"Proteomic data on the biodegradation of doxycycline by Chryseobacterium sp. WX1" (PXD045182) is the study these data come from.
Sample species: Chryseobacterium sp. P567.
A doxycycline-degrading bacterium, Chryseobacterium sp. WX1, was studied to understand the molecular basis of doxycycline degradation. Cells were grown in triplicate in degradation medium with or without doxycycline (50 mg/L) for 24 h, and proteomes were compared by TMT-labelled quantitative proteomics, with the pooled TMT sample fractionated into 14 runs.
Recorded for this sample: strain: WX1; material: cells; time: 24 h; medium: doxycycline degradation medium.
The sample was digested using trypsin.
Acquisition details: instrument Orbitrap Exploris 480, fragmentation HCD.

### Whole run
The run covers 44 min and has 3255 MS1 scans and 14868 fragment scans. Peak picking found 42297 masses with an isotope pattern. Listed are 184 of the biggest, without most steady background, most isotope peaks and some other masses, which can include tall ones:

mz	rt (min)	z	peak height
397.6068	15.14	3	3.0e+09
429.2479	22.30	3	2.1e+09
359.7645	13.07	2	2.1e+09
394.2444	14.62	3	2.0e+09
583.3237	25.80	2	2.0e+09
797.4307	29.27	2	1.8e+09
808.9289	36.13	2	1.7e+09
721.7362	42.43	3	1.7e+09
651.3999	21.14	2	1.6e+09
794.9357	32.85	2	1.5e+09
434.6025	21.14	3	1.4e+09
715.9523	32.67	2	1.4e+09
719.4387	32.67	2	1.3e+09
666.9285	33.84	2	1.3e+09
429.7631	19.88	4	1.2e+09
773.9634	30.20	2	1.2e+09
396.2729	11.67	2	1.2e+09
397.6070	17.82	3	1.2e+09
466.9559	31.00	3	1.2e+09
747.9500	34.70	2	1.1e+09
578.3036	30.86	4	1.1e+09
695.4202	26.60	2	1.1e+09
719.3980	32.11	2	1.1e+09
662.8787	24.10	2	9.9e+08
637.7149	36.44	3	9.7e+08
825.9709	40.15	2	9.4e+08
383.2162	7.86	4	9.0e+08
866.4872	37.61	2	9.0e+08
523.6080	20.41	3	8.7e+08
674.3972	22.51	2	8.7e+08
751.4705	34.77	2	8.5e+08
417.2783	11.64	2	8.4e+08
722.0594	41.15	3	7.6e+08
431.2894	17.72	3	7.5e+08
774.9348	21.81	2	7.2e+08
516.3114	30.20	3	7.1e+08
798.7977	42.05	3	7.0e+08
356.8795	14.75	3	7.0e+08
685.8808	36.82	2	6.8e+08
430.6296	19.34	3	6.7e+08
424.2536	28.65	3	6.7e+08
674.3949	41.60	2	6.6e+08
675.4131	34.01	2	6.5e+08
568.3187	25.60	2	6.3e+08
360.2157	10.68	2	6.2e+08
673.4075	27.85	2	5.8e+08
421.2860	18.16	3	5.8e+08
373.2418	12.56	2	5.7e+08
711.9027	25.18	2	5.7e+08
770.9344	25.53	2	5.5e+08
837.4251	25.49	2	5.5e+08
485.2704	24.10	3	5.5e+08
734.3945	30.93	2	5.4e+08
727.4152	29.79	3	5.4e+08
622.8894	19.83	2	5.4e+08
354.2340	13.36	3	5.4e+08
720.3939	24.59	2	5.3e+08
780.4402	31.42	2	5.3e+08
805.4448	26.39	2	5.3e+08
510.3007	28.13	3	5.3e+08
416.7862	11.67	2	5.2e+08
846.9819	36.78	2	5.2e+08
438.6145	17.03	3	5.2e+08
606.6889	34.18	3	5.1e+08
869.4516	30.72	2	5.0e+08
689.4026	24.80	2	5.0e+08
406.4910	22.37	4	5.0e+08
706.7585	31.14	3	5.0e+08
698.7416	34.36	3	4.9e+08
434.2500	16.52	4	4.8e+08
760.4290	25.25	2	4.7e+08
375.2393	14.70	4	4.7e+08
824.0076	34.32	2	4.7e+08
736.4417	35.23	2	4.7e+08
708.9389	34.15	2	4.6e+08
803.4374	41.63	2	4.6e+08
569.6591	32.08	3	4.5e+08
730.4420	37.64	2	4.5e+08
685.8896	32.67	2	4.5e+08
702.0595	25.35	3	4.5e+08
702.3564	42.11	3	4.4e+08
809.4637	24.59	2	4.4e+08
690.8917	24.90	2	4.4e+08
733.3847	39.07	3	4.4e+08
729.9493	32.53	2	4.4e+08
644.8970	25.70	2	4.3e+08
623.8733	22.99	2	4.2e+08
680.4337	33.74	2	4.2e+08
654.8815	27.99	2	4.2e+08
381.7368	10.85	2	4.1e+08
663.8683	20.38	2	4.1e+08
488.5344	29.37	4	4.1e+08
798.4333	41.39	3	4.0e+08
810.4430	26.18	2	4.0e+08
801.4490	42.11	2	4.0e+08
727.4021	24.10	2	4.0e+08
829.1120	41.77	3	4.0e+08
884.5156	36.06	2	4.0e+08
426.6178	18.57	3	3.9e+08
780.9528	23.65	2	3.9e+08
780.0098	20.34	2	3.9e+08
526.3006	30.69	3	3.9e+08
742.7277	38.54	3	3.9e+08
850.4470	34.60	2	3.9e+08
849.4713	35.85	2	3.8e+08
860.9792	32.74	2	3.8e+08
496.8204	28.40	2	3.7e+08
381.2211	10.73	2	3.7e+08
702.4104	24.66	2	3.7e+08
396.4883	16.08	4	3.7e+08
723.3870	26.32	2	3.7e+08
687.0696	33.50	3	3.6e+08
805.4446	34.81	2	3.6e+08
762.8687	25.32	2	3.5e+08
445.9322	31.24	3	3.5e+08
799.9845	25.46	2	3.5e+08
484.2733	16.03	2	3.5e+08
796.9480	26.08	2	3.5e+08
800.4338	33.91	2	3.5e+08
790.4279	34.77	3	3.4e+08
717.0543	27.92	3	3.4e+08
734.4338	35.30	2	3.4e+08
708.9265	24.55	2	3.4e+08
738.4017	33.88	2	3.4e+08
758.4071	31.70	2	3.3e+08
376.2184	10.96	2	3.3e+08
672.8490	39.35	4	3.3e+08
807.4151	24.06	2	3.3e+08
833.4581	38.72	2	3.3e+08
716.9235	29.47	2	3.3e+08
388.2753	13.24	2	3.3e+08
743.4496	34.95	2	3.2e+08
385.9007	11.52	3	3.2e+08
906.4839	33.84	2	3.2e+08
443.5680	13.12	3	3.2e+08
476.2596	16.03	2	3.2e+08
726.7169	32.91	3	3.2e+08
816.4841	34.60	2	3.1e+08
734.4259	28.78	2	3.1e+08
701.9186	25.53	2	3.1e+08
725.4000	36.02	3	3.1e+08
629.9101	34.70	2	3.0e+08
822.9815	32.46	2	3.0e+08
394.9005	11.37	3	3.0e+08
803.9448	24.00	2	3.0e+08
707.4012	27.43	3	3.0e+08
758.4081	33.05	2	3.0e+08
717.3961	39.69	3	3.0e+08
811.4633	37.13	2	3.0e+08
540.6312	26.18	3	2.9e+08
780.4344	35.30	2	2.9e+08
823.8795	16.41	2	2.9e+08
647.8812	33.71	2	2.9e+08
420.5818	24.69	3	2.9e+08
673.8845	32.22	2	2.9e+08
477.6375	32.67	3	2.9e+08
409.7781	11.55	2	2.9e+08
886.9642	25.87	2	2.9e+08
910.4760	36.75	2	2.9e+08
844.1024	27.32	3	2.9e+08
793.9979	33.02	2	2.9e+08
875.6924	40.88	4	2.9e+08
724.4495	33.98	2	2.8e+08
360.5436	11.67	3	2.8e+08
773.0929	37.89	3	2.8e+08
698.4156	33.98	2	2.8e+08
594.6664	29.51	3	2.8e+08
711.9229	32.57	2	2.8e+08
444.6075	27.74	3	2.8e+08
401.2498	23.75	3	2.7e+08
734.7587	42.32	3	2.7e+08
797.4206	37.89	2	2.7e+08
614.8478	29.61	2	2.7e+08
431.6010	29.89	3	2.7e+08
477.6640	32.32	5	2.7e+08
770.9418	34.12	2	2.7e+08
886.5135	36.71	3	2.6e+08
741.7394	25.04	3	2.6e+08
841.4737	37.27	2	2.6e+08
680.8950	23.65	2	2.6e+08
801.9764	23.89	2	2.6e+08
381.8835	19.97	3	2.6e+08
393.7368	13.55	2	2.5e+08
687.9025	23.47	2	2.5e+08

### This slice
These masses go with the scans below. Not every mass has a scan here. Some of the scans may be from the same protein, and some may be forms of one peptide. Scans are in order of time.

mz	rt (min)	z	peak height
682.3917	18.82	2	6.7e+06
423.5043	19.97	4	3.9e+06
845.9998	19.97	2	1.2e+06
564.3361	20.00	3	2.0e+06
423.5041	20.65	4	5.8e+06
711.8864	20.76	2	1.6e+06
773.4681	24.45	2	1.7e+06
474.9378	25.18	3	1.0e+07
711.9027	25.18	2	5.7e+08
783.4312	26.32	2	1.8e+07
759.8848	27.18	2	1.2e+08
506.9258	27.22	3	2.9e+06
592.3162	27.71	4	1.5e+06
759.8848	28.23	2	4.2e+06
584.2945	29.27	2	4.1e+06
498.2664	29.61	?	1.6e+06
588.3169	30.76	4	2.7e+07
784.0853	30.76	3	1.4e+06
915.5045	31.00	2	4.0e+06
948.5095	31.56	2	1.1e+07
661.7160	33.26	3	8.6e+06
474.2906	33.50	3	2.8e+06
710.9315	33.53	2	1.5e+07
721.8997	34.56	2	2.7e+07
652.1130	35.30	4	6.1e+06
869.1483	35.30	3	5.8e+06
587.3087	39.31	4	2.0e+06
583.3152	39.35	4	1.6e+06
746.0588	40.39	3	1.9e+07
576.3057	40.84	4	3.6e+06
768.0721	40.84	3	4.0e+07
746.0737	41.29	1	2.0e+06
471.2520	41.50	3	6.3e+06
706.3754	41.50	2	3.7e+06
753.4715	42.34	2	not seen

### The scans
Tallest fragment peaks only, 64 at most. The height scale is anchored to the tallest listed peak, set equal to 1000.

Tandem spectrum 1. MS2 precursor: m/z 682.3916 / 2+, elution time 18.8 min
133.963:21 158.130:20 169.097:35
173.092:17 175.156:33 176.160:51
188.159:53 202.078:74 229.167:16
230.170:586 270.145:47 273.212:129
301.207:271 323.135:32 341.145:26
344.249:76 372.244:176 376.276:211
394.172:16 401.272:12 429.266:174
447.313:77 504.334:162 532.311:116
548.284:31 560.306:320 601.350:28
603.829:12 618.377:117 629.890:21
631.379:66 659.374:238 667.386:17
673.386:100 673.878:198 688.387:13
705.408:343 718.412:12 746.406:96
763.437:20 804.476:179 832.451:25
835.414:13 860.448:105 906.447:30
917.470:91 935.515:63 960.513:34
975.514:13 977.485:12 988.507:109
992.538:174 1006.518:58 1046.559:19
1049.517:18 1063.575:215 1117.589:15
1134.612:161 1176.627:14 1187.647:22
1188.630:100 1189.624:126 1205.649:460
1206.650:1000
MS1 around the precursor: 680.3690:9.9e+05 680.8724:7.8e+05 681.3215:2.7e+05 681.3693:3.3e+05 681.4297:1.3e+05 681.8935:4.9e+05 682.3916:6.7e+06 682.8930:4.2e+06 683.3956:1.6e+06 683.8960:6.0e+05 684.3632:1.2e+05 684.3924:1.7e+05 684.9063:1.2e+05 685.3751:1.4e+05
Identified fragments: whole tag at 230.170, a_1 at 273.212, b_1 at 301.207, a_2 at 344.249, b_2 at 372.244, y_1 at 376.276, a_3 at 401.272, b_3 at 429.266, y_2 at 447.313, y_3 at 504.334, a_4 at 532.311, b_4 at 560.306, y_4-NH3 at 601.350, y_4 at 618.377, a_5 at 631.379, b_5 at 659.374, prec-H2O++ at 673.386, prec-NH3++ at 673.878, y_5-NH3 at 688.387, y_5 at 705.408, a_6 at 718.412, b_6 at 746.406, y_6 at 804.476, a_7 at 832.451, b_7 at 860.448, b_8 at 917.470, y_7 at 935.515, a_9 at 960.513, y_8-NH3 at 975.514, b_9 at 988.507, y_8 at 992.538, y_9-NH3 at 1046.559, y_9 at 1063.575
Rank 1: [TMT6plex]-AAGMVSNGAK[TMT6plex] 99%
Protein: Peptidase (EU348_12010, A0A411DNG6, Chryseobacterium indologenes)

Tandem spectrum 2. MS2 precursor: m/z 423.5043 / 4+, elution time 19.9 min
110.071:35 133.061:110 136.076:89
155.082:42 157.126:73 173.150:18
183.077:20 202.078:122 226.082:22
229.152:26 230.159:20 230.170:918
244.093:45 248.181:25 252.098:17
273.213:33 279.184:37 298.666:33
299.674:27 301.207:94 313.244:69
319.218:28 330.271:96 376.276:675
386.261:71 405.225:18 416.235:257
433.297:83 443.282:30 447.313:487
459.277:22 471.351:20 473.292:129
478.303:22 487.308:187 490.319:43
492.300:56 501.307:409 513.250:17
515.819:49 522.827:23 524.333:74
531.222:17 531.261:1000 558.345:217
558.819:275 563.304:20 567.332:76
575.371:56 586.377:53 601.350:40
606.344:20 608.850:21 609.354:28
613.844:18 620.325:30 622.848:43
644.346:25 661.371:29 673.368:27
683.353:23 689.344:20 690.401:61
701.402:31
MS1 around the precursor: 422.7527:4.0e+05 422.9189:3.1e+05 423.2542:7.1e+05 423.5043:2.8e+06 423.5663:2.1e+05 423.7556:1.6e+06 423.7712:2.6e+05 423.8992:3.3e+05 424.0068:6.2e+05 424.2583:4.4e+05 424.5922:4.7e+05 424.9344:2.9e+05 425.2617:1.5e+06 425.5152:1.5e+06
Identified fragments: whole tag at 230.170, DQ internal at 244.093, a_1 at 273.213, b_1 at 301.207, y_1 at 376.276, b_2 at 416.235, y_2 at 447.313, LK[TMT6plex] internal at 471.351, K[TMT6plex]D internal at 473.292, b_5-H2O++ at 492.300, b_5++ at 501.307, b_3-H2O at 513.250, y_5-NH3++ at 515.819, y_5++ at 524.333, b_3 at 531.261, y_3-NH3 at 558.345, b_6++ at 558.819, y_3 at 575.371, DLK[TMT6plex] internal at 586.377, K[TMT6plex]DQ internal at 601.350, b_7-H2O++ at 613.844, b_7++ at 622.848, b_4 at 644.346, y_4-NH3 at 673.368, y_4 at 690.401, N[Deamidated]DLK[TMT6plex] internal at 701.402
Rank 1: [TMT6plex]-AN[Deamidated]DLK[TMT6plex]DQAK[TMT6plex] 99%
Protein: YtxH domain-containing protein (EU348_22025, A0A411DTI9, Chryseobacterium indologenes)

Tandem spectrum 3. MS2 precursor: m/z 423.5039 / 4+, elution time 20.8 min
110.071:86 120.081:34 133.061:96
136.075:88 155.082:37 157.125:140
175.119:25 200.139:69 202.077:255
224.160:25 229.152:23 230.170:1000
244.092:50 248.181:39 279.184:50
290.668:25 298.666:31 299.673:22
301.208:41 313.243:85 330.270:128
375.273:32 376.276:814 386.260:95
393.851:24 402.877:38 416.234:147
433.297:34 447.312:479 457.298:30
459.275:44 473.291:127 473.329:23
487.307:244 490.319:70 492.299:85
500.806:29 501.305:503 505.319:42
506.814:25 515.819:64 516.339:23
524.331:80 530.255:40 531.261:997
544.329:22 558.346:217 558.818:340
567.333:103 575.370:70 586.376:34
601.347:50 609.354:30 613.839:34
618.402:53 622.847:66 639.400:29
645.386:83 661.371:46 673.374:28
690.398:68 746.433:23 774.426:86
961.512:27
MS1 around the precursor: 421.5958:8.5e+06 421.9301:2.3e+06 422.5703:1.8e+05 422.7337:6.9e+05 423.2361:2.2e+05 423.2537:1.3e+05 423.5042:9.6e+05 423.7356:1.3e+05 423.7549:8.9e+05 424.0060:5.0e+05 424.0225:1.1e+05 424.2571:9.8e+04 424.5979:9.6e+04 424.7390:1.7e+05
The same precursor as scan 2. Recurring here: that scan's b_5++, b_6++, b_7++, y_1, y_2, y_3, y_4 and y_5++.
Identified fragments: y_2++ at 224.160, whole tag at 230.170, DQ internal at 244.092, b_1 at 301.208, y_1 at 376.276, b_2 at 416.234, y_2 at 447.312, K[TMT6plex]D internal at 473.291, b_5-H2O++ at 492.299, b_5++ at 501.305, y_5-NH3++ at 515.819, y_5++ at 524.331, b_3 at 531.261, y_3-NH3 at 558.346, b_6++ at 558.818, y_3 at 575.370, DLK[TMT6plex] internal at 586.376, K[TMT6plex]DQ internal at 601.347, b_7-H2O++ at 613.839, b_7++ at 622.847, y_4-NH3 at 673.374, y_4 at 690.398
Rank 1: [TMT6plex]-AN[Deamidated]DLK[TMT6plex]DQAK[TMT6plex] 99%
Protein: YtxH domain-containing protein (EU348_22025, A0A411DTI9, Chryseobacterium indologenes)

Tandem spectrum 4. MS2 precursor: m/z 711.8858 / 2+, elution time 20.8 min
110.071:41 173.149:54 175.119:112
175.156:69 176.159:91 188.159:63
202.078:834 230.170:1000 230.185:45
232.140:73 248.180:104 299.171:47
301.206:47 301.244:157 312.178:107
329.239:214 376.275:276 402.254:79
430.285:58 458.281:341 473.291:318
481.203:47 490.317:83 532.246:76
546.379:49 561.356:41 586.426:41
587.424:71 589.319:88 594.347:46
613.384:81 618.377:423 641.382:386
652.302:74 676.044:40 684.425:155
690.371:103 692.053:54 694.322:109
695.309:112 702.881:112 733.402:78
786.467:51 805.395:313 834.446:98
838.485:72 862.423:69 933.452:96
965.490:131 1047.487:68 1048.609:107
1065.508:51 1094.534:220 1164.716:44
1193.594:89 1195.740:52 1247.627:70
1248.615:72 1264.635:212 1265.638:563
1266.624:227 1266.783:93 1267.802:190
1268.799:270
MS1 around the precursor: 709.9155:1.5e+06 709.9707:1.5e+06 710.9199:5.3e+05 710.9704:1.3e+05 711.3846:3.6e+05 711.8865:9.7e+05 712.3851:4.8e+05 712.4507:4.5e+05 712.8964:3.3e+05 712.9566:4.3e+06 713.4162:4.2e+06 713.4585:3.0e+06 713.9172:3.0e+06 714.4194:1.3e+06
Identified fragments: whole tag at 230.170, y_1 at 376.275, a_2 at 430.285, b_2 at 458.281, y_2-NH3 at 473.291, y_2 at 490.317, y_7-NH3++ at 532.246, y_3 at 618.377, prec-H2O++ at 702.881, b_5 at 805.395, b_6 at 933.452, y_6 at 965.490, b_7 at 1047.487
Rank 1: [TMT6plex]-IDTDMQNK[TMT6plex] 30%; or [TMT6plex]-IDTMDQNK[TMT6plex] 10%
Protein: XRE family transcriptional regulator (EG352_03305, A0AAD0YTH7, Chryseobacterium indologenes), if the peptide is right

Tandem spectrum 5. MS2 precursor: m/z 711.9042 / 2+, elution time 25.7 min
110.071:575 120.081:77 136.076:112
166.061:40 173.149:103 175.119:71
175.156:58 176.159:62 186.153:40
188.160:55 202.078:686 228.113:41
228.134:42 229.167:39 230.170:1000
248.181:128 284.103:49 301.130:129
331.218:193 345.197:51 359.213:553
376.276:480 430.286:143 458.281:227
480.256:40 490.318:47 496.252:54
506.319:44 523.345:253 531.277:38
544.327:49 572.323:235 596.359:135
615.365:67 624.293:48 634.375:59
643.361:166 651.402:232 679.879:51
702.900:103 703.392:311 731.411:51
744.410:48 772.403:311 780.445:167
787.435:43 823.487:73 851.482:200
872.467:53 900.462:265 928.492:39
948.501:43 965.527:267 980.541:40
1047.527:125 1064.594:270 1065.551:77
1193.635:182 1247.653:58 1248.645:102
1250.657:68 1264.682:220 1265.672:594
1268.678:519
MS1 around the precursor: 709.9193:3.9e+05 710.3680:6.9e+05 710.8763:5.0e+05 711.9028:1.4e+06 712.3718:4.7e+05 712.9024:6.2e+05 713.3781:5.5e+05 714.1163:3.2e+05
Identified fragments: immonium F at 120.081, whole tag at 230.170, a_1 at 331.218, b_1 at 359.213, y_1 at 376.276, a_2 at 430.286, b_2 at 458.281, y_2-NH3 at 506.319, y_2 at 523.345, a_3 at 544.327, b_3 at 572.323, a_4 at 615.365, y_3-NH3 at 634.375, b_4 at 643.361, y_3 at 651.402, prec-H2O++ at 702.900, prec-NH3++ at 703.392, a_5 at 744.410, b_5 at 772.403, y_4 at 780.445, y_5 at 851.482, a_6 at 872.467, b_6 at 900.462, y_6-NH3 at 948.501, y_6 at 965.527, b_7 at 1047.527, y_7 at 1064.594
Rank 1: [TMT6plex]-EVNAEQFK[TMT6plex] 99%
Protein: Probable transcriptional regulatory protein EU348_11985 (EU348_11985, A0A411DNE0, Chryseobacterium indologenes)

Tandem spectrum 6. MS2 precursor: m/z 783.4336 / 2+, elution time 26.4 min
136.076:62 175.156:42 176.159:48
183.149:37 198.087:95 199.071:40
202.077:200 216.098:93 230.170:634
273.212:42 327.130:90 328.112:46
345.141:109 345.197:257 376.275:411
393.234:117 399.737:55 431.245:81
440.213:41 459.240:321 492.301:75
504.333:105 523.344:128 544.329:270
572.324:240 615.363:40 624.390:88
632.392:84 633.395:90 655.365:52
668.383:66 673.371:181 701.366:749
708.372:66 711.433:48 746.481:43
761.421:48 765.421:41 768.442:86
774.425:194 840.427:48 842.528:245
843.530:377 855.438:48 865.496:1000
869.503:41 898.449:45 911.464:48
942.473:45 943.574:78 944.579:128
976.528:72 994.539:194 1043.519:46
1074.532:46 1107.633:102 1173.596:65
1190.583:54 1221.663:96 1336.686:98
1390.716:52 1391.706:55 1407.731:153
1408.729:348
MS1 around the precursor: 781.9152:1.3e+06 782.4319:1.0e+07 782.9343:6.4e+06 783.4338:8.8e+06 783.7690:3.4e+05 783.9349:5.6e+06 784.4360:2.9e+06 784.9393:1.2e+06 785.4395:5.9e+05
Identified fragments: whole tag at 230.170, b_1 at 345.197, y_1 at 376.275, a_2 at 431.245, b_2 at 459.240, y_2 at 523.344, a_3 at 544.329, b_3 at 572.324, y_3 at 624.390, a_4 at 673.371, b_4 at 701.366, y_5 at 768.442, prec-H2O++ at 774.425, b_6 at 855.438, y_6 at 865.496, b_7 at 942.473, y_7-H2O at 976.528, y_7 at 994.539, b_8 at 1043.519, y_8 at 1107.633, b_9 at 1190.583, y_9 at 1221.663
Rank 1: [TMT6plex]-DNIEPGSTFK[TMT6plex] 99%
Protein: PASTA domain-containing protein (EU348_19605, A0A411DSC3, Chryseobacterium indologenes)

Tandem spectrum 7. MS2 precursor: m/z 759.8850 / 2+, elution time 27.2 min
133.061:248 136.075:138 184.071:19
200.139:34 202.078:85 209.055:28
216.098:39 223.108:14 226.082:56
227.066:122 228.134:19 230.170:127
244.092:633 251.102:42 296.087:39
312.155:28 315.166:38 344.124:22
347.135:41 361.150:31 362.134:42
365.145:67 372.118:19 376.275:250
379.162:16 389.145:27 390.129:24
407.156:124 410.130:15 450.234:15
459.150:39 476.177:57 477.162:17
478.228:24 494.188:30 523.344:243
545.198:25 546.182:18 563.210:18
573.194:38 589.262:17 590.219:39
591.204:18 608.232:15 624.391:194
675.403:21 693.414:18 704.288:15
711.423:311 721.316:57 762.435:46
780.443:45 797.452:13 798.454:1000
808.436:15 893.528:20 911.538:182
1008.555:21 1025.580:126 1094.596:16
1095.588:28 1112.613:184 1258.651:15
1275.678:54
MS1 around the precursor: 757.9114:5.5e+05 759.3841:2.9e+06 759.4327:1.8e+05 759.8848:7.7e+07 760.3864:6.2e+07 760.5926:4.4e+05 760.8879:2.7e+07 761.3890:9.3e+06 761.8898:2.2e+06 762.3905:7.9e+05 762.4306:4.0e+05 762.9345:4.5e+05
Identified fragments: immonium Y at 136.075, NI-CO internal at 200.139, a_2 at 216.098, YS-CO internal at 223.108, b_2-H2O at 226.082, b_2-NH3 at 227.066, NI internal at 228.134, whole tag at 230.170, b_2 at 244.092, YS internal at 251.102, SNI internal at 315.166, YSN-H2O internal at 347.135, YSN internal at 365.145, y_1 at 376.275, a_3 at 379.162, b_3-H2O at 389.145, b_3-NH3 at 390.129, b_3 at 407.156, b_4-H2O at 476.177, b_4-NH3 at 477.162, YSNI internal at 478.228, b_4 at 494.188, y_2 at 523.344, b_5-H2O at 590.219, b_5-NH3 at 591.204, b_5 at 608.232, y_3 at 624.391, y_4-H2O at 693.414, b_6-NH3 at 704.288, y_4 at 711.423, b_6 at 721.316, y_5-H2O at 780.443, y_5 at 798.454, y_6-H2O at 893.528, y_6 at 911.538, y_7-NH3 at 1008.555, y_7 at 1025.580, y_8-H2O at 1094.596, y_8-NH3 at 1095.588, y_8 at 1112.613, y_9-NH3 at 1258.651, y_9 at 1275.678
Rank 1: DQYSNISSTFK[TMT6plex] 99%
Protein: YtxH domain-containing protein (EU348_22025, A0A411DTI9, Chryseobacterium indologenes)

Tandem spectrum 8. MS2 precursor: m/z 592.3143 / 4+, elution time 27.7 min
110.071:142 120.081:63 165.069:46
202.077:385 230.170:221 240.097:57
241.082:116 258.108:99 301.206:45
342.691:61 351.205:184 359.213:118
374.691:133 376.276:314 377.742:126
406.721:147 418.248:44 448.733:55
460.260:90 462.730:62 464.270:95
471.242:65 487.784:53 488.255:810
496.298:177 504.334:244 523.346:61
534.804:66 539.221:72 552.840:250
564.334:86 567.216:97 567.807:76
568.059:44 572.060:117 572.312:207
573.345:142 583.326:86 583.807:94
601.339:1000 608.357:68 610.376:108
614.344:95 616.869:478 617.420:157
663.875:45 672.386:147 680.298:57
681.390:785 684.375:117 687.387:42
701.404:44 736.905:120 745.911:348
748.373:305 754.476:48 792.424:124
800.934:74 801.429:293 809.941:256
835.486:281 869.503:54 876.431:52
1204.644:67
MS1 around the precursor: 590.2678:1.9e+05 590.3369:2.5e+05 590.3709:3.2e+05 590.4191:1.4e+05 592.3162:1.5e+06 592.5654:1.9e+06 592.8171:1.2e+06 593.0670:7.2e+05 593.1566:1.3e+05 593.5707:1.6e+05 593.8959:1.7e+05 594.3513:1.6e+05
Identified fragments: immonium F at 120.081, whole tag at 230.170, QE-H2O internal at 240.097, QE internal at 258.108, b_1 at 359.213, y_1 at 376.276, y_5++ at 418.248, a_2 at 460.260, y_6-NH3++ at 487.784, b_2 at 488.255, y_6++ at 496.298, y_2 at 523.346, y_7++ at 552.840, a_3 at 573.345, b_3-H2O at 583.326, b_3 at 601.339, y_8-NH3++ at 608.357, y_3 at 610.376, y_8++ at 616.869, y_9-H2O++ at 672.386, y_9++ at 681.390, b_4-CH4SO at 684.375, y_10-H2O++ at 736.905, y_10++ at 745.911, b_4 at 748.373, y_11-H2O++ at 800.934, y_11-NH3++ at 801.429, y_11++ at 809.941, y_5 at 835.486, b_5 at 876.431
Rank 1: [TMT6plex]-EELM[Oxidation]QEEQIRPQSFK[TMT6plex] 99%
Protein: Holliday junction branch migration complex subunit RuvB (ruvB, A0A0N0IUI6, Chryseobacterium indologenes)

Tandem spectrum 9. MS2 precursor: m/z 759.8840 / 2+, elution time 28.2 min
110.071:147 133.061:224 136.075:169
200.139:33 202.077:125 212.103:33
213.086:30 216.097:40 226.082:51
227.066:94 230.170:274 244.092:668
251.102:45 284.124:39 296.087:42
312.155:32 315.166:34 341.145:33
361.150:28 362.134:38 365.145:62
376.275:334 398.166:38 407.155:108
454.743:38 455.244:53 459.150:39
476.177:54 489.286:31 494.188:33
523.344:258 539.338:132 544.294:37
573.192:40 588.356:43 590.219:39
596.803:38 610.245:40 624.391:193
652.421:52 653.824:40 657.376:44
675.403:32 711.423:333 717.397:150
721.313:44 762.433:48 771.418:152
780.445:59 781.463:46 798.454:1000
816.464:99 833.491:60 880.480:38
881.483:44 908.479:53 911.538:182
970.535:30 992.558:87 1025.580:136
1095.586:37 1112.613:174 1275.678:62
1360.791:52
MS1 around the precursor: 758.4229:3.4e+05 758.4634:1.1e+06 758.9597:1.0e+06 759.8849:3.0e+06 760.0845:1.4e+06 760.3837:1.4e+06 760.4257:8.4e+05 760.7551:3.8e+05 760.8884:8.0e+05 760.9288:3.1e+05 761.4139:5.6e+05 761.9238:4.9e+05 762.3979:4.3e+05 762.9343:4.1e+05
The same precursor as scan 7. Shared peaks include that scan's y_2, y_3, y_4, y_5, y_6, y_7, y_8 and y_9.
Identified fragments: immonium Y at 136.075, a_2 at 216.097, b_2-H2O at 226.082, b_2-NH3 at 227.066, whole tag at 230.170, b_2 at 244.092, YS internal at 251.102, SNI internal at 315.166, YSN internal at 365.145, y_1 at 376.275, b_3 at 407.155, b_4-H2O at 476.177, b_4 at 494.188, y_2 at 523.344, b_5-H2O at 590.219, y_3 at 624.391, y_4 at 711.423, b_6 at 721.313, y_5-H2O at 780.445, y_5 at 798.454, y_6 at 911.538, y_7 at 1025.580, y_8-NH3 at 1095.586, y_8 at 1112.613, y_9 at 1275.678
Rank 1: DQYSNISSTFK[TMT6plex] 99%
Protein: YtxH domain-containing protein (EU348_22025, A0A411DTI9, Chryseobacterium indologenes)

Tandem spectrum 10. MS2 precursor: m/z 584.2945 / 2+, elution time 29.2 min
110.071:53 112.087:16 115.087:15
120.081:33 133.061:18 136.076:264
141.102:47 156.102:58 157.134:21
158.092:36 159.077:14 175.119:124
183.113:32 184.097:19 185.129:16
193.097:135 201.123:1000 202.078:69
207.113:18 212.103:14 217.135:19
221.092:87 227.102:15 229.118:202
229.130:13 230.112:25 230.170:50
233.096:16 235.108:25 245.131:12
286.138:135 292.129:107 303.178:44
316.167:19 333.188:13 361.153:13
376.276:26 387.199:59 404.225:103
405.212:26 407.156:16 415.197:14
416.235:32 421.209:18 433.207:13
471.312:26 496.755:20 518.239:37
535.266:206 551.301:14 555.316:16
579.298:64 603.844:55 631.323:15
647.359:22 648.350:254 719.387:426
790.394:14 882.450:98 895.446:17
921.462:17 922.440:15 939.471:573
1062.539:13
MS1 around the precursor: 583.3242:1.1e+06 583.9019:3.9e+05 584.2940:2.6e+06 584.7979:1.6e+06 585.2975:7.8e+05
Identified fragments: immonium R-NH3 at 112.087, immonium Y at 136.076, AL-CO internal at 157.134, y_1-NH3 at 158.092, TG internal at 159.077, y_1 at 175.119, AL internal at 185.129, GY-CO internal at 193.097, a_2 at 201.123, YA-CO internal at 207.113, TGA-H2O internal at 212.103, LM-CO internal at 217.135, GY internal at 221.092, b_2 at 229.118, y_2-NH3 at 229.130, TGA internal at 230.112, MT internal at 233.096, YA internal at 235.108, LM internal at 245.131, b_3 at 286.138, GYA internal at 292.129, y_3 at 303.178, y_6-NH3++ at 316.167, MTGA internal at 361.153, y_4-NH3 at 387.199, y_4 at 404.225, IGYA internal at 405.212, y_5-NH3 at 518.239, y_5 at 535.266, y_6-NH3 at 631.323, y_6 at 648.350, y_7 at 719.387, y_8 at 882.450, y_9-H2O at 921.462, b_9 at 922.440, y_9 at 939.471
Rank 1: DIGYALMTGAR 99%
Protein: Gliding motility lipoprotein GldK (gldK, A0AAD0YZ93, Chryseobacterium indologenes)

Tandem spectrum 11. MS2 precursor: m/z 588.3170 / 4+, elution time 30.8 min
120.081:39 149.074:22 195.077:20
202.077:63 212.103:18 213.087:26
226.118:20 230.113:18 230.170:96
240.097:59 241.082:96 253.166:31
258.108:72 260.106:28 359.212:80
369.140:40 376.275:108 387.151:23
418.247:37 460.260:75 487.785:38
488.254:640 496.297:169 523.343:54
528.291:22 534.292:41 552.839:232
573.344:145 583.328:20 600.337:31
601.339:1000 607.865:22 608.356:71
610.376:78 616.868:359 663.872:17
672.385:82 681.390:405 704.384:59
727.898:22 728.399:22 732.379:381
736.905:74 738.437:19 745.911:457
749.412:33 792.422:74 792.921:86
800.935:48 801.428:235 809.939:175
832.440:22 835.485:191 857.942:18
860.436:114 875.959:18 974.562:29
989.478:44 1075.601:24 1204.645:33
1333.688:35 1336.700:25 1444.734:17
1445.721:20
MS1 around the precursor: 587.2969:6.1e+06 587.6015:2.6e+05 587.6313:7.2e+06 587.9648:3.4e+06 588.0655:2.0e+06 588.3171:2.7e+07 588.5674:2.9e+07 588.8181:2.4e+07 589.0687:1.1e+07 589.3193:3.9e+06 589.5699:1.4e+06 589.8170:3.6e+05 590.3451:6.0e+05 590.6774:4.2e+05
Against scan 8, this peptide measures about 15.99 Da lighter. Shared peaks include scan 8's y_5, y_5++, y_6++, y_7++, y_8++, y_9++, y_10++ and y_11++. Shifted by that mass: that scan's b_4 to 732.379, b_5 to 860.436.
Identified fragments: immonium F at 120.081, PQ internal at 226.118, QE-CO internal at 230.113, whole tag at 230.170, QE-H2O internal at 240.097, QE internal at 258.108, MQ internal at 260.106, b_1 at 359.212, QEE-H2O internal at 369.140, y_1 at 376.275, QEE internal at 387.151, y_5++ at 418.247, a_2 at 460.260, y_6-NH3++ at 487.785, b_2 at 488.254, y_6++ at 496.297, y_2 at 523.343, y_7++ at 552.839, a_3 at 573.344, b_3-H2O at 583.328, b_3 at 601.339, y_8-H2O++ at 607.865, y_8-NH3++ at 608.356, y_3 at 610.376, y_8++ at 616.868, y_9-H2O++ at 672.385, y_9++ at 681.390, a_4 at 704.384, b_4 at 732.379, y_10-H2O++ at 736.905, y_4 at 738.437, y_10++ at 745.911, y_11-H2O++ at 800.935, y_11-NH3++ at 801.428, y_11++ at 809.939, a_5 at 832.440, y_5 at 835.485, b_5 at 860.436, y_6-NH3 at 974.562, b_6 at 989.478
Rank 1: [TMT6plex]-EELMQEEQIRPQSFK[TMT6plex] 99%
Protein: Holliday junction branch migration complex subunit RuvB (ruvB, A0A0N0IUI6, Chryseobacterium indologenes)

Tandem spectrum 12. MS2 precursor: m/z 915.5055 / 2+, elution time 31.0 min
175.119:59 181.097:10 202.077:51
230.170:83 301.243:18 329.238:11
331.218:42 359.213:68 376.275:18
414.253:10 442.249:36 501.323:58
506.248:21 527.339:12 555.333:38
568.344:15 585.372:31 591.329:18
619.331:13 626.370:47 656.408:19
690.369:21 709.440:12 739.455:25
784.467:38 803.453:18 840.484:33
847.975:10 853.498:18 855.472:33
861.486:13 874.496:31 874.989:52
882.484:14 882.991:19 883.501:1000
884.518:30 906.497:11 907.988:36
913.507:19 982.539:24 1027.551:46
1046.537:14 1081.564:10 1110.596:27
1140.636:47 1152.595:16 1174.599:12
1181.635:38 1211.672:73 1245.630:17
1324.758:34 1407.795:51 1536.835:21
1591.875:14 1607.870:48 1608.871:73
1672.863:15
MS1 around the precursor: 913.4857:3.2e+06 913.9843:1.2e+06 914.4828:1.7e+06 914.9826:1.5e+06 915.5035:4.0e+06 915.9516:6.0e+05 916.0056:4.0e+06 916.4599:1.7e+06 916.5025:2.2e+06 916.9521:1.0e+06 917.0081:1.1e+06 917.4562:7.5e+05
Identified fragments: y_1 at 175.119, whole tag at 230.170, a_1 at 331.218, b_1 at 359.213, b_2-CH4SO at 442.249, b_2 at 506.248, b_3-CH4SO at 555.333, y_5-NH3 at 568.344, y_5 at 585.372, b_3 at 619.331, b_4-CH4SO at 626.370, y_6 at 656.408, b_4 at 690.369, b_5-CH4SO at 739.455, y_7 at 784.467, b_5 at 803.453, b_6-CH4SO at 853.498, prec-CH4SO++ at 883.501, prec-H2O++ at 906.497, y_8 at 913.507, b_7-CH4SO at 982.539, y_9 at 1027.551, b_7 at 1046.537, b_8-CH4SO at 1110.596, y_10 at 1140.636, b_8 at 1174.599, b_9-CH4SO at 1181.635, y_11 at 1211.672, b_9 at 1245.630, y_12 at 1324.758, y_13-CH4SO at 1407.795
Rank 1: [TMT6plex]-EM[Oxidation]IALNEQAPTVLR 99%
Protein: RsmB/NOP family class I SAM-dependent RNA methyltransferase (EU348_15360, A0A411DQ27, Chryseobacterium indologenes)

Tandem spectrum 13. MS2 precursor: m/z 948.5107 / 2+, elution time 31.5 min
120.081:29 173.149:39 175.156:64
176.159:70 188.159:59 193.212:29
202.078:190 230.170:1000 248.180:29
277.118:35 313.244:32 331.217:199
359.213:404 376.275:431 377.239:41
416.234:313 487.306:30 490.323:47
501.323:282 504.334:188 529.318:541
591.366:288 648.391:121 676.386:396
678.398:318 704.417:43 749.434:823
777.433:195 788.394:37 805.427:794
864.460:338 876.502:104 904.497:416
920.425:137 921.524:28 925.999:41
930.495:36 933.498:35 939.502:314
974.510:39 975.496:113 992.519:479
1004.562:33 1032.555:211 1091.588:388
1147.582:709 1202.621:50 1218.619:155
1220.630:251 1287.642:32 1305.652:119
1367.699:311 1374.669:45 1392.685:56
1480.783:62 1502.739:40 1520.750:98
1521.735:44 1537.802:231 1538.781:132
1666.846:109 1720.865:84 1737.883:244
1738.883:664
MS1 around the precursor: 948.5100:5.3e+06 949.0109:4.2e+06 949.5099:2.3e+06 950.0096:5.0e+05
Identified fragments: immonium F at 120.081, whole tag at 230.170, FE internal at 277.118, a_1 at 331.217, b_1 at 359.213, y_1 at 376.275, b_2 at 416.234, y_2-NH3 at 487.306, a_3 at 501.323, y_2 at 504.334, b_3 at 529.318, y_3 at 591.366, a_4 at 648.391, b_4 at 676.386, y_4 at 678.398, y_5 at 749.434, a_5 at 777.433, b_5 at 805.427, y_6 at 864.460, a_6 at 876.502, b_6 at 904.497, prec-H2O++ at 939.502, y_7-H2O at 974.510, y_7-NH3 at 975.496, y_7 at 992.519, a_7 at 1004.562, b_7 at 1032.555, y_8 at 1091.588, b_8 at 1147.582, y_9-H2O at 1202.621, b_9 at 1218.619, y_9 at 1220.630, b_10-H2O at 1287.642, b_10 at 1305.652, y_10 at 1367.699, b_11-H2O at 1374.669, b_11 at 1392.685, y_11 at 1480.783, b_12-H2O at 1502.739, b_12 at 1520.750, y_12 at 1537.802
Rank 1: [TMT6plex]-EGLFEVQDASSQK[TMT6plex] 99%
Protein: RsmB/NOP family class I SAM-dependent RNA methyltransferase (EU348_15360, A0A411DQ27, Chryseobacterium indologenes)

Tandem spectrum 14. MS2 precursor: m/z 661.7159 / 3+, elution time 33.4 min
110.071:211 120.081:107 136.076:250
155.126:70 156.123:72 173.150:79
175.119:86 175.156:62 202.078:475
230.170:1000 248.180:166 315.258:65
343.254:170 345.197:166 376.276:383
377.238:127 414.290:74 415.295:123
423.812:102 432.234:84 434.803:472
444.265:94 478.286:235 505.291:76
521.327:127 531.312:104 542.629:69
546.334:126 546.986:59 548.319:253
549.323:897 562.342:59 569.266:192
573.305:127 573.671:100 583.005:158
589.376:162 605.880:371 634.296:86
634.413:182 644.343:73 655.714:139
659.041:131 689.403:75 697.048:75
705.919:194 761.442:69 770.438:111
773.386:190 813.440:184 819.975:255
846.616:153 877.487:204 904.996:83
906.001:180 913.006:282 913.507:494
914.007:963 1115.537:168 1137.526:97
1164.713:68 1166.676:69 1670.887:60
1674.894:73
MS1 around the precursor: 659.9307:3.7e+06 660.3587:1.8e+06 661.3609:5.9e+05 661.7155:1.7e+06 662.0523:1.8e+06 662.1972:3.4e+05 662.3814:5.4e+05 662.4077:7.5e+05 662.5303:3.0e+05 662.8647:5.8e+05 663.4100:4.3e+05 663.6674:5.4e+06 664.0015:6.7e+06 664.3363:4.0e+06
Identified fragments: whole tag at 230.170, b_1 at 345.197, y_1 at 376.276, y_3-NH3++ at 415.295, y_3++ at 423.812, b_2 at 444.265, y_10+++ at 546.986, b_3 at 573.305, y_6++ at 605.880, b_4 at 644.343, prec-H2O+++ at 655.714, y_8++ at 705.919, y_9-H2O++ at 761.442, y_9++ at 770.438, b_5 at 773.386, y_10++ at 819.975, y_3 at 846.616, b_8 at 1137.526
Rank 1: [TMT6plex]-DVEAELNDLK[TMT6plex]K[TMT6plex] and a sodium ion in place of a proton (+21.982 Da), position not fixed by the fragments 90%
Protein: YtxH domain-containing protein (EU348_22025, A0A411DTI9, Chryseobacterium indologenes)

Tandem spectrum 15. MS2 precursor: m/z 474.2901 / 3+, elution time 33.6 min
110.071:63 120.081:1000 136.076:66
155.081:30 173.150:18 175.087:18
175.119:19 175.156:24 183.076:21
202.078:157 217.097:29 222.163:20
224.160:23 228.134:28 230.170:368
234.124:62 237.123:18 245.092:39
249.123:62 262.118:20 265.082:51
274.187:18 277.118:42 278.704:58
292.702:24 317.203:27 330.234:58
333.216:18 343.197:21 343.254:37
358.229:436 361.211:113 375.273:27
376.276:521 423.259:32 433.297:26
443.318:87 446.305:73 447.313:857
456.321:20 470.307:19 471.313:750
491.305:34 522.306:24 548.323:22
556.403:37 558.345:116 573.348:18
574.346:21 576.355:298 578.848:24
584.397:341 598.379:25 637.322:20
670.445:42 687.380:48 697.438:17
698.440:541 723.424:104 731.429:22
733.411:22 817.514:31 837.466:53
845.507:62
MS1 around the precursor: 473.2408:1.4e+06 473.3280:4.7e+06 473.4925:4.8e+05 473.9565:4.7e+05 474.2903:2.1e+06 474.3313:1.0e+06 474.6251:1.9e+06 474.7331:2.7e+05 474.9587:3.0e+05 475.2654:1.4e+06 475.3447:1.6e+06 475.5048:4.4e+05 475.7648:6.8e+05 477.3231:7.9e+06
Identified fragments: immonium F at 120.081, y_2++ at 224.160, IN internal at 228.134, whole tag at 230.170, NF-CO internal at 234.124, FE-CO internal at 249.123, NF internal at 262.118, FE internal at 277.118, a_1 at 330.234, b_1 at 358.229, y_1 at 376.276, a_2 at 443.318, y_2 at 447.313, b_2 at 471.313, a_3 at 556.403, y_3-H2O at 558.345, y_3 at 576.355, b_3 at 584.397, a_4 at 670.445, b_4 at 698.440, y_4 at 723.424, a_5 at 817.514, y_5 at 837.466, b_5 at 845.507
Rank 1: [TMT6plex]-QLINFEAK[TMT6plex] 99%
Protein: PASTA domain-containing protein (EU348_19605, A0A411DSC3, Chryseobacterium indologenes)

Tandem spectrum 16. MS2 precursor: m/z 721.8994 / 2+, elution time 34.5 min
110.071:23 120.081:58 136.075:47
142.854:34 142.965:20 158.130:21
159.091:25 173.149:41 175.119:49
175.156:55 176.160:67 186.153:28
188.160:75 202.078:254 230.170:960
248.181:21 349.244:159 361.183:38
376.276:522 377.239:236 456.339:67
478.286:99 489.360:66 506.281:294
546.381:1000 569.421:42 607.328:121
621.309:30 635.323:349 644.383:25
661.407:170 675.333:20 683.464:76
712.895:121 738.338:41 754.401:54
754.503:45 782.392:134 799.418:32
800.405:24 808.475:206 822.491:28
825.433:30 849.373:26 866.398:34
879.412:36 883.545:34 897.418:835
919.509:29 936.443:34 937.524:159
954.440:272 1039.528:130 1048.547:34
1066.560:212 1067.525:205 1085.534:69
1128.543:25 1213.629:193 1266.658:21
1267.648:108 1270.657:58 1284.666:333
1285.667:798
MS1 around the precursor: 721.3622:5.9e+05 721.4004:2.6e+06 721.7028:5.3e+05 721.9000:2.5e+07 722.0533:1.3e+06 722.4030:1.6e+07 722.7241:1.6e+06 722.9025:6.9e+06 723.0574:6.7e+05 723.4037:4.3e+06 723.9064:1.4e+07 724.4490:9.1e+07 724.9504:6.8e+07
Identified fragments: immonium F at 120.081, whole tag at 230.170, a_1 at 349.244, y_1 at 376.276, b_1 at 377.239, a_2 at 478.286, y_2 at 489.360, b_2 at 506.281, y_3 at 546.381, a_3 at 607.328, b_3 at 635.323, y_4-NH3 at 644.383, y_4 at 661.407, prec-H2O++ at 712.895, a_4 at 754.401, b_4 at 782.392, y_5 at 808.475, b_5-H2O at 879.412, b_5 at 897.418, y_6-H2O at 919.509, y_6 at 937.524, b_6 at 954.440, a_7 at 1039.528, y_7-H2O at 1048.547, y_7 at 1066.560, b_7 at 1067.525
Rank 1: [TMT6plex]-FEEFDGIK[TMT6plex] 99%
Protein: RsmB/NOP family class I SAM-dependent RNA methyltransferase (EU348_15360, A0A411DQ27, Chryseobacterium indologenes)

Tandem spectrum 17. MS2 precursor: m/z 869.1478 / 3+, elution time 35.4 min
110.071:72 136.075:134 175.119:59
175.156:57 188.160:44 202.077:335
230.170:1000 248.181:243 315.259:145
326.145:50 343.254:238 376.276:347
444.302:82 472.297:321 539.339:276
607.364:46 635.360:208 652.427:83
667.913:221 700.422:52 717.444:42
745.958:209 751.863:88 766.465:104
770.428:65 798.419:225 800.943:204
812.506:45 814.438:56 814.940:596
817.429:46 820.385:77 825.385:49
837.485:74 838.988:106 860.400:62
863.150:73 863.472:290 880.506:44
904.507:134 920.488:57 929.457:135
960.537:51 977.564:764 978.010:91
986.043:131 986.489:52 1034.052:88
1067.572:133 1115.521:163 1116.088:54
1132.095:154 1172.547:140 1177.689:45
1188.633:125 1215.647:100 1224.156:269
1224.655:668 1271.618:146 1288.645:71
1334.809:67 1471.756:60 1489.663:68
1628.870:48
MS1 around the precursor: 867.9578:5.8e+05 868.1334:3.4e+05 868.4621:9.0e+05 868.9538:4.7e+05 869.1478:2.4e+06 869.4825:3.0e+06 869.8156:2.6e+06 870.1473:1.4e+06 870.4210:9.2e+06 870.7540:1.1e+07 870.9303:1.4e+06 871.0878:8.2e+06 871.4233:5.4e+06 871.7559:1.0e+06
Identified fragments: immonium Y at 136.075, whole tag at 230.170, a_1 at 315.259, PNN internal at 326.145, b_1 at 343.254, y_1 at 376.276, a_2 at 444.302, b_2 at 472.297, y_2 at 539.339, a_3 at 607.364, b_3 at 635.360, y_3 at 652.427, y_7++ at 667.913, y_8++ at 717.444, y_9++ at 745.958, y_4 at 766.465, a_4 at 770.428, b_4 at 798.419, b_10++ at 814.940, y_11++ at 838.988, prec-H2O+++ at 863.150, b_11++ at 863.472, y_5 at 880.506, y_12++ at 904.507, b_12++ at 920.488, b_5 at 929.457, y_6-NH3 at 960.537, y_6 at 977.564, y_13++ at 986.043, b_6 at 986.489, b_14++ at 1034.052, y_14++ at 1067.572, b_7 at 1115.521, y_15++ at 1132.095, b_8 at 1172.547, b_9 at 1271.618, y_7 at 1334.809, b_10 at 1628.870
Rank 1: [TMT6plex]-LEYYMGEGVK[TMT6plex]PNNIYK[TMT6plex] 99%
Protein: RsmB/NOP family class I SAM-dependent RNA methyltransferase (EU348_15360, A0A411DQ27, Chryseobacterium indologenes)

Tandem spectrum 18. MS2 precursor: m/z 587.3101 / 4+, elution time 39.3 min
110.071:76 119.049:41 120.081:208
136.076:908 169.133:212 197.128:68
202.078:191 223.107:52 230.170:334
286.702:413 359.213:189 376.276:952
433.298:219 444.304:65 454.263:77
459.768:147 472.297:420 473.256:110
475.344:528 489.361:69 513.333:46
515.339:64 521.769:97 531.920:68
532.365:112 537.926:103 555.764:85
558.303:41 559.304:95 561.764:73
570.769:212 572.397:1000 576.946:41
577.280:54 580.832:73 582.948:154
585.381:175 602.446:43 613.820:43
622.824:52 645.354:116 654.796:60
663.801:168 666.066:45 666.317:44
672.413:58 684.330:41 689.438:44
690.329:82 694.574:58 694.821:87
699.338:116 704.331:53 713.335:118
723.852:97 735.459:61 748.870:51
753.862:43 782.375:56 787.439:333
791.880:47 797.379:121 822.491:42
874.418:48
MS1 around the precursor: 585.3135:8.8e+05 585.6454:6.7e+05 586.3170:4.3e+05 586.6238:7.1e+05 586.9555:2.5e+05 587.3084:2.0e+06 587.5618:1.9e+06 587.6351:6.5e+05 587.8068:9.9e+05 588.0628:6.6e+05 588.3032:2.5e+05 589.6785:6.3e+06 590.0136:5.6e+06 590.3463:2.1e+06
Identified fragments: immonium Y at 136.076, PV-CO internal at 169.133, PV internal at 197.128, whole tag at 230.170, y_3++ at 286.702, b_1 at 359.213, y_1 at 376.276, a_2 at 444.304, b_2 at 472.297, y_2 at 475.344, y_3 at 572.397, b_3 at 585.381, y_9-H2O++ at 613.820, y_9++ at 622.824, b_4 at 672.413, y_11++ at 723.852, y_4 at 735.459, b_5 at 787.439, y_5 at 822.491
Rank 1: [TMT6plex]-ELISDLSDEGVVSYPVK[TMT6plex] plus a calcium ion in place of two protons (+37.947 Da), site not determined 90%
Protein: RsmB/NOP family class I SAM-dependent RNA methyltransferase (EU348_15360, A0A411DQ27, Chryseobacterium indologenes)

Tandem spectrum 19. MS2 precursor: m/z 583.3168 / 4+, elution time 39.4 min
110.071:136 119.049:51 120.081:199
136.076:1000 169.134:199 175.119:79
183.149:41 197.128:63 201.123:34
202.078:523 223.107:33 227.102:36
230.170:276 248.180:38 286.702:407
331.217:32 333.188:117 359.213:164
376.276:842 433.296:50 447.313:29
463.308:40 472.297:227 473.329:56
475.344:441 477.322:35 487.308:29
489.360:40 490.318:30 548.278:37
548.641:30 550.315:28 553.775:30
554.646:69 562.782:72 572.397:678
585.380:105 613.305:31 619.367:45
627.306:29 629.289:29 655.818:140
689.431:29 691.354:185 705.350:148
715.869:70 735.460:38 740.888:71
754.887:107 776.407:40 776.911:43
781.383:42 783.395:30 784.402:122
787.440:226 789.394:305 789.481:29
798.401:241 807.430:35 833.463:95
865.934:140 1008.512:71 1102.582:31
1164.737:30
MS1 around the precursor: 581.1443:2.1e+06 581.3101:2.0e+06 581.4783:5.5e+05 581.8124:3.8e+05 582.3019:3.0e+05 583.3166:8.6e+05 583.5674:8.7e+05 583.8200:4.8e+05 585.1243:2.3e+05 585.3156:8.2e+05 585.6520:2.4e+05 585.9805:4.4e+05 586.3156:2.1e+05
Identified fragments: no assignments
Rank 1: unassigned

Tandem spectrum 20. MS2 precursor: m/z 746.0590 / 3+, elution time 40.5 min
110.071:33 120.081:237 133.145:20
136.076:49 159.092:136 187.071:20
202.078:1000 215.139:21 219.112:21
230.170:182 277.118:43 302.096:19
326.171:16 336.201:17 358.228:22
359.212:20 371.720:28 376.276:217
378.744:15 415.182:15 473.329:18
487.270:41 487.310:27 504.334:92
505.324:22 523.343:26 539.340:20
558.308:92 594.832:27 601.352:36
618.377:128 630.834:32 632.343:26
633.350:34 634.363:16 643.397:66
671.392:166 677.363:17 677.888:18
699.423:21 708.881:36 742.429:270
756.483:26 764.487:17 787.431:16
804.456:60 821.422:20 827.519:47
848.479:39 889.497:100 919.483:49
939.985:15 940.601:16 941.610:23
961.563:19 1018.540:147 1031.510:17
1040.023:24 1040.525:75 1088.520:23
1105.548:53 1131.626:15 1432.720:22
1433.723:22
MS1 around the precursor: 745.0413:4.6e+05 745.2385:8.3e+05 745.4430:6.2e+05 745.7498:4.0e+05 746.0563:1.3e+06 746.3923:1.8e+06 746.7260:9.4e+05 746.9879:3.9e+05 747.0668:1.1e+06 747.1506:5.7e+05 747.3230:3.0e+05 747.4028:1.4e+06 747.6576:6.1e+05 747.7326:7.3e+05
Identified fragments: no assignments
Rank 1: not identified

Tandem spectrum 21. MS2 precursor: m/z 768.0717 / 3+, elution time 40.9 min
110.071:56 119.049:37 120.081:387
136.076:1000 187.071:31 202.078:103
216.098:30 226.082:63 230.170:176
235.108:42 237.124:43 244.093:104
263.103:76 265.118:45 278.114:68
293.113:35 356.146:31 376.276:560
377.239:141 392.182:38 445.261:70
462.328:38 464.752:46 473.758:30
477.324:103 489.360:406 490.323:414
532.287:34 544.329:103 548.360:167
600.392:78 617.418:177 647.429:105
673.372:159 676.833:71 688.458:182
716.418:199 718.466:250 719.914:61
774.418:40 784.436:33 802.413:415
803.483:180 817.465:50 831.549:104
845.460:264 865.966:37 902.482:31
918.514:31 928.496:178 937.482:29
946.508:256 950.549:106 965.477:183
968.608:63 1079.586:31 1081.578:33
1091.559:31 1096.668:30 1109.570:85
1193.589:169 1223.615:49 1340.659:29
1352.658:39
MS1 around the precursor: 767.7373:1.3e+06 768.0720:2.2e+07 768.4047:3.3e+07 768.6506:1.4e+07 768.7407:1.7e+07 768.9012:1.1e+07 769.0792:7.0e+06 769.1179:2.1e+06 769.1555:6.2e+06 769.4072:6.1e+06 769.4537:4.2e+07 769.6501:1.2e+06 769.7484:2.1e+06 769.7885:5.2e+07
Identified fragments: immonium F at 120.081, immonium Y at 136.076, DA internal at 187.071, NE-CO internal at 216.098, NE-H2O internal at 226.082, whole tag at 230.170, FD-CO internal at 235.108, TY-CO internal at 237.124, NE internal at 244.093, FD internal at 263.103, TY internal at 265.118, YN internal at 278.114, PEE internal at 356.146, y_1 at 376.276, b_1 at 377.239, a_2 at 462.328, y_2 at 489.360, b_2 at 490.323, y_3-NH3 at 600.392, y_3 at 617.418, y_4 at 688.458, b_4 at 716.418, y_5 at 803.483, a_5 at 817.465, b_5 at 845.460, a_6 at 918.514, b_6-H2O at 928.496, b_6 at 946.508, y_6 at 950.549, y_7 at 1079.586, a_7 at 1081.578, b_7-H2O at 1091.559, b_7 at 1109.570, b_8 at 1223.615, b_9 at 1352.658
Rank 1: [TMT6plex]-FLPEETYNEFDAQLK[TMT6plex] 99%
Protein: DUF255 domain-containing protein (EU348_04125, A0A411DJ40, Chryseobacterium indologenes)

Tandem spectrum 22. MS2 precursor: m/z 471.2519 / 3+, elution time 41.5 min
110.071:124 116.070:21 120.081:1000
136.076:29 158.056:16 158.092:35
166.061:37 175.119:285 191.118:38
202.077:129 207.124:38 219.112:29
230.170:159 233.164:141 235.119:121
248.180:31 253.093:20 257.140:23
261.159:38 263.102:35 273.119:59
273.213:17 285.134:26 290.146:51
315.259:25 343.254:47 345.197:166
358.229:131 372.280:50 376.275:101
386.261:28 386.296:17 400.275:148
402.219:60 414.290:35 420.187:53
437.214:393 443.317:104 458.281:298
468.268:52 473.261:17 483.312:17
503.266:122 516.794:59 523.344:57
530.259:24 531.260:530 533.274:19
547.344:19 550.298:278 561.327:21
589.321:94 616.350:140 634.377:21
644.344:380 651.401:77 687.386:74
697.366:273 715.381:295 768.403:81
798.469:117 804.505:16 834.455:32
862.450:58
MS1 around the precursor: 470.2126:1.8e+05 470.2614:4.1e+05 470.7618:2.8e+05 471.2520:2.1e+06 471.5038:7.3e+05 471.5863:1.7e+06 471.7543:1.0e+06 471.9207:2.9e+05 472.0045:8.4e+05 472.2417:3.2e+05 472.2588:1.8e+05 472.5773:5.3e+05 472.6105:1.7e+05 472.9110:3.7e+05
Identified fragments: immonium F at 120.081, y_1-NH3 at 158.092, y_1 at 175.119, y_3++ at 219.112, whole tag at 230.170, FI-CO internal at 233.164, FI internal at 261.159, FD internal at 263.102, y_2-NH3 at 273.119, y_2 at 290.146, b_1 at 345.197, b_2 at 402.219, y_3-NH3 at 420.187, y_3 at 437.214, a_3 at 503.266, b_3 at 531.260, y_4-NH3 at 533.274, y_4 at 550.298, a_4 at 616.350, b_4 at 644.344, a_5 at 687.386, y_5 at 697.366, b_5 at 715.381, y_6 at 768.403, a_6 at 834.455, b_6 at 862.450
Rank 1: [TMT6plex]-N[Deamidated]GELAFIFDR 99%
Protein: Probable transcriptional regulatory protein EU348_11985 (EU348_11985, A0A411DNE0, Chryseobacterium indologenes)

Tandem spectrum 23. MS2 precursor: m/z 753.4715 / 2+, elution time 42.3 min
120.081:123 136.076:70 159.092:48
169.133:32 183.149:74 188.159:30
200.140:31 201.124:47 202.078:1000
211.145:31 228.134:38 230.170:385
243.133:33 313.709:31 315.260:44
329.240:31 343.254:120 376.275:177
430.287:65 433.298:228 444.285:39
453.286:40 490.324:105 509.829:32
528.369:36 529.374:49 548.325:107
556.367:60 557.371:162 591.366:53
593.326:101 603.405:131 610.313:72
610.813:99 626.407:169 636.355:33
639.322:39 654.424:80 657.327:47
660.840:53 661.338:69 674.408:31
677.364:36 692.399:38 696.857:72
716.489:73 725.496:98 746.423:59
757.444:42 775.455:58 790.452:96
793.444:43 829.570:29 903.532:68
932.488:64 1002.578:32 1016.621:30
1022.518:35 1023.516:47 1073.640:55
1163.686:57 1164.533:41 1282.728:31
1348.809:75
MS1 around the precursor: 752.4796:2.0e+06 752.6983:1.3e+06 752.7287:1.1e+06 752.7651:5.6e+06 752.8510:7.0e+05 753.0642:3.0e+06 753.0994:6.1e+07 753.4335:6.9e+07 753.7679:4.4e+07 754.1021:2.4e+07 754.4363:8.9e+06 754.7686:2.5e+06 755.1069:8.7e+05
Identified fragments: immonium F at 120.081, whole tag at 230.170, a_1 at 315.260, b_1 at 343.254, y_1 at 376.275, y_2 at 433.298, b_2 at 490.324, y_3 at 548.325, b_3 at 603.405, y_4 at 677.364, b_4 at 716.489, y_5 at 790.452, b_5 at 829.570, y_6 at 903.532, y_7 at 1016.621, b_7 at 1073.640, y_8 at 1163.686
Rank 1: [TMT6plex]-LFLIIEN[Deamidated]GK[TMT6plex] 99%
Protein: 3'-5' exonuclease (EG352_14140, A0A1Z3W5R7, Chryseobacterium indologenes)

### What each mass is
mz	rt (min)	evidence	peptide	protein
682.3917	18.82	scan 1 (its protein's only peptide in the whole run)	[TMT6plex]-AAGMVSNGAK[TMT6plex]	Peptidase (A0A411DNG6) (rests on one peptide)
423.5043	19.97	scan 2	[TMT6plex]-AN[Deamidated]DLK[TMT6plex]DQAK[TMT6plex]	YtxH domain-containing protein (A0A411DTI9)
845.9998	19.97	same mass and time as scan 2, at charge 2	[TMT6plex]-AN[Deamidated]DLK[TMT6plex]DQAK[TMT6plex]	YtxH domain-containing protein (A0A411DTI9)
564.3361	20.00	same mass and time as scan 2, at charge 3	[TMT6plex]-AN[Deamidated]DLK[TMT6plex]DQAK[TMT6plex]	YtxH domain-containing protein (A0A411DTI9)
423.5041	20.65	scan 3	[TMT6plex]-AN[Deamidated]DLK[TMT6plex]DQAK[TMT6plex]	YtxH domain-containing protein (A0A411DTI9)
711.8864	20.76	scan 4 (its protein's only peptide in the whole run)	[TMT6plex]-IDTDMQNK[TMT6plex] (only a guess)	XRE family transcriptional regulator (A0AAD0YTH7), if the peptide is right (rests on one peptide)
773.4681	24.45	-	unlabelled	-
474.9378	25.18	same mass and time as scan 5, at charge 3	[TMT6plex]-EVNAEQFK[TMT6plex]	Probable transcriptional regulatory protein EU348_11985 (A0A411DNE0)
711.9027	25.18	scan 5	[TMT6plex]-EVNAEQFK[TMT6plex]	Probable transcriptional regulatory protein EU348_11985 (A0A411DNE0)
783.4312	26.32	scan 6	[TMT6plex]-DNIEPGSTFK[TMT6plex]	PASTA domain-containing protein (A0A411DSC3)
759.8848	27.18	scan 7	DQYSNISSTFK[TMT6plex]	YtxH domain-containing protein (A0A411DTI9)
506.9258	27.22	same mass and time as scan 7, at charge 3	DQYSNISSTFK[TMT6plex]	YtxH domain-containing protein (A0A411DTI9)
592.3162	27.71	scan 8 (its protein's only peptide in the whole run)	[TMT6plex]-EELM[Oxidation]QEEQIRPQSFK[TMT6plex]	ruvB (rests on one peptide)
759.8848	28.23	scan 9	DQYSNISSTFK[TMT6plex]	YtxH domain-containing protein (A0A411DTI9)
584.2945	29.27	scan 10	DIGYALMTGAR	gldK
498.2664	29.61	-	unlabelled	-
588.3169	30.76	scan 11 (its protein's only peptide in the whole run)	[TMT6plex]-EELMQEEQIRPQSFK[TMT6plex]	ruvB (rests on one peptide)
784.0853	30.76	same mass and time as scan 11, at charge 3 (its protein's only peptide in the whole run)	[TMT6plex]-EELMQEEQIRPQSFK[TMT6plex]	ruvB (rests on one peptide)
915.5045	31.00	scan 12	[TMT6plex]-EM[Oxidation]IALNEQAPTVLR	RsmB/NOP family class I SAM-dependent RNA methyltransferase (A0A411DQ27)
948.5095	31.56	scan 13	[TMT6plex]-EGLFEVQDASSQK[TMT6plex]	RsmB/NOP family class I SAM-dependent RNA methyltransferase (A0A411DQ27)
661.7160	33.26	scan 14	[TMT6plex]-DVEAELNDLK[TMT6plex]K[TMT6plex] plus a sodium ion in place of a proton (+21.982 Da), site not determined	YtxH domain-containing protein (A0A411DTI9)
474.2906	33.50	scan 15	[TMT6plex]-QLINFEAK[TMT6plex]	PASTA domain-containing protein (A0A411DSC3)
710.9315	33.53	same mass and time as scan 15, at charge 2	[TMT6plex]-QLINFEAK[TMT6plex]	PASTA domain-containing protein (A0A411DSC3)
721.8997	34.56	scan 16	[TMT6plex]-FEEFDGIK[TMT6plex]	RsmB/NOP family class I SAM-dependent RNA methyltransferase (A0A411DQ27)
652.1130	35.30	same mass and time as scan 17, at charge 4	[TMT6plex]-LEYYMGEGVK[TMT6plex]PNNIYK[TMT6plex]	RsmB/NOP family class I SAM-dependent RNA methyltransferase (A0A411DQ27)
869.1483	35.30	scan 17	[TMT6plex]-LEYYMGEGVK[TMT6plex]PNNIYK[TMT6plex]	RsmB/NOP family class I SAM-dependent RNA methyltransferase (A0A411DQ27)
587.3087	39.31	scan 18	[TMT6plex]-ELISDLSDEGVVSYPVK[TMT6plex] and a calcium ion in place of two protons (+37.947 Da), position not fixed by the fragments	RsmB/NOP family class I SAM-dependent RNA methyltransferase (A0A411DQ27)
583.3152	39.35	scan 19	unlabelled	-
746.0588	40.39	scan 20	unlabelled	-
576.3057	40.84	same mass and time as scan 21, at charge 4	[TMT6plex]-FLPEETYNEFDAQLK[TMT6plex]	DUF255 domain-containing protein (A0A411DJ40)
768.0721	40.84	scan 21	[TMT6plex]-FLPEETYNEFDAQLK[TMT6plex]	DUF255 domain-containing protein (A0A411DJ40)
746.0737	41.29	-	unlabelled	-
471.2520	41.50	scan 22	[TMT6plex]-N[Deamidated]GELAFIFDR	Probable transcriptional regulatory protein EU348_11985 (A0A411DNE0)
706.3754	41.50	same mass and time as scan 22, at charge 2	[TMT6plex]-N[Deamidated]GELAFIFDR	Probable transcriptional regulatory protein EU348_11985 (A0A411DNE0)
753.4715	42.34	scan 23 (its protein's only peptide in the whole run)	[TMT6plex]-LFLIIEN[Deamidated]GK[TMT6plex]	3'-5' exonuclease (A0A1Z3W5R7) (rests on one peptide)

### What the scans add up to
- Scans 2, 3, 7, 9 and 14: 3 peptides of YtxH domain-containing protein (EU348_22025, A0A411DTI9, Chryseobacterium indologenes). These scans cover residues 45-53, 65-75 and 106-116 of its 116 residues.
- Scans 5 and 22: 2 peptides of Probable transcriptional regulatory protein EU348_11985 (EU348_11985, A0A411DNE0, Chryseobacterium indologenes). These scans cover residues 124-133 and 207-214 of its 246 residues.
- Scans 6 and 15: 2 peptides of PASTA domain-containing protein (EU348_19605, A0A411DSC3, Chryseobacterium indologenes). These scans cover residues 255-262 and 300-309 of its 663 residues.
- Scans 12, 13, 16, 17 and 18: 5 peptides of RsmB/NOP family class I SAM-dependent RNA methyltransferase (EU348_15360, A0A411DQ27, Chryseobacterium indologenes). These scans cover residues 63-78, 94-101, 142-155, 165-181 and 203-215 of its 401 residues.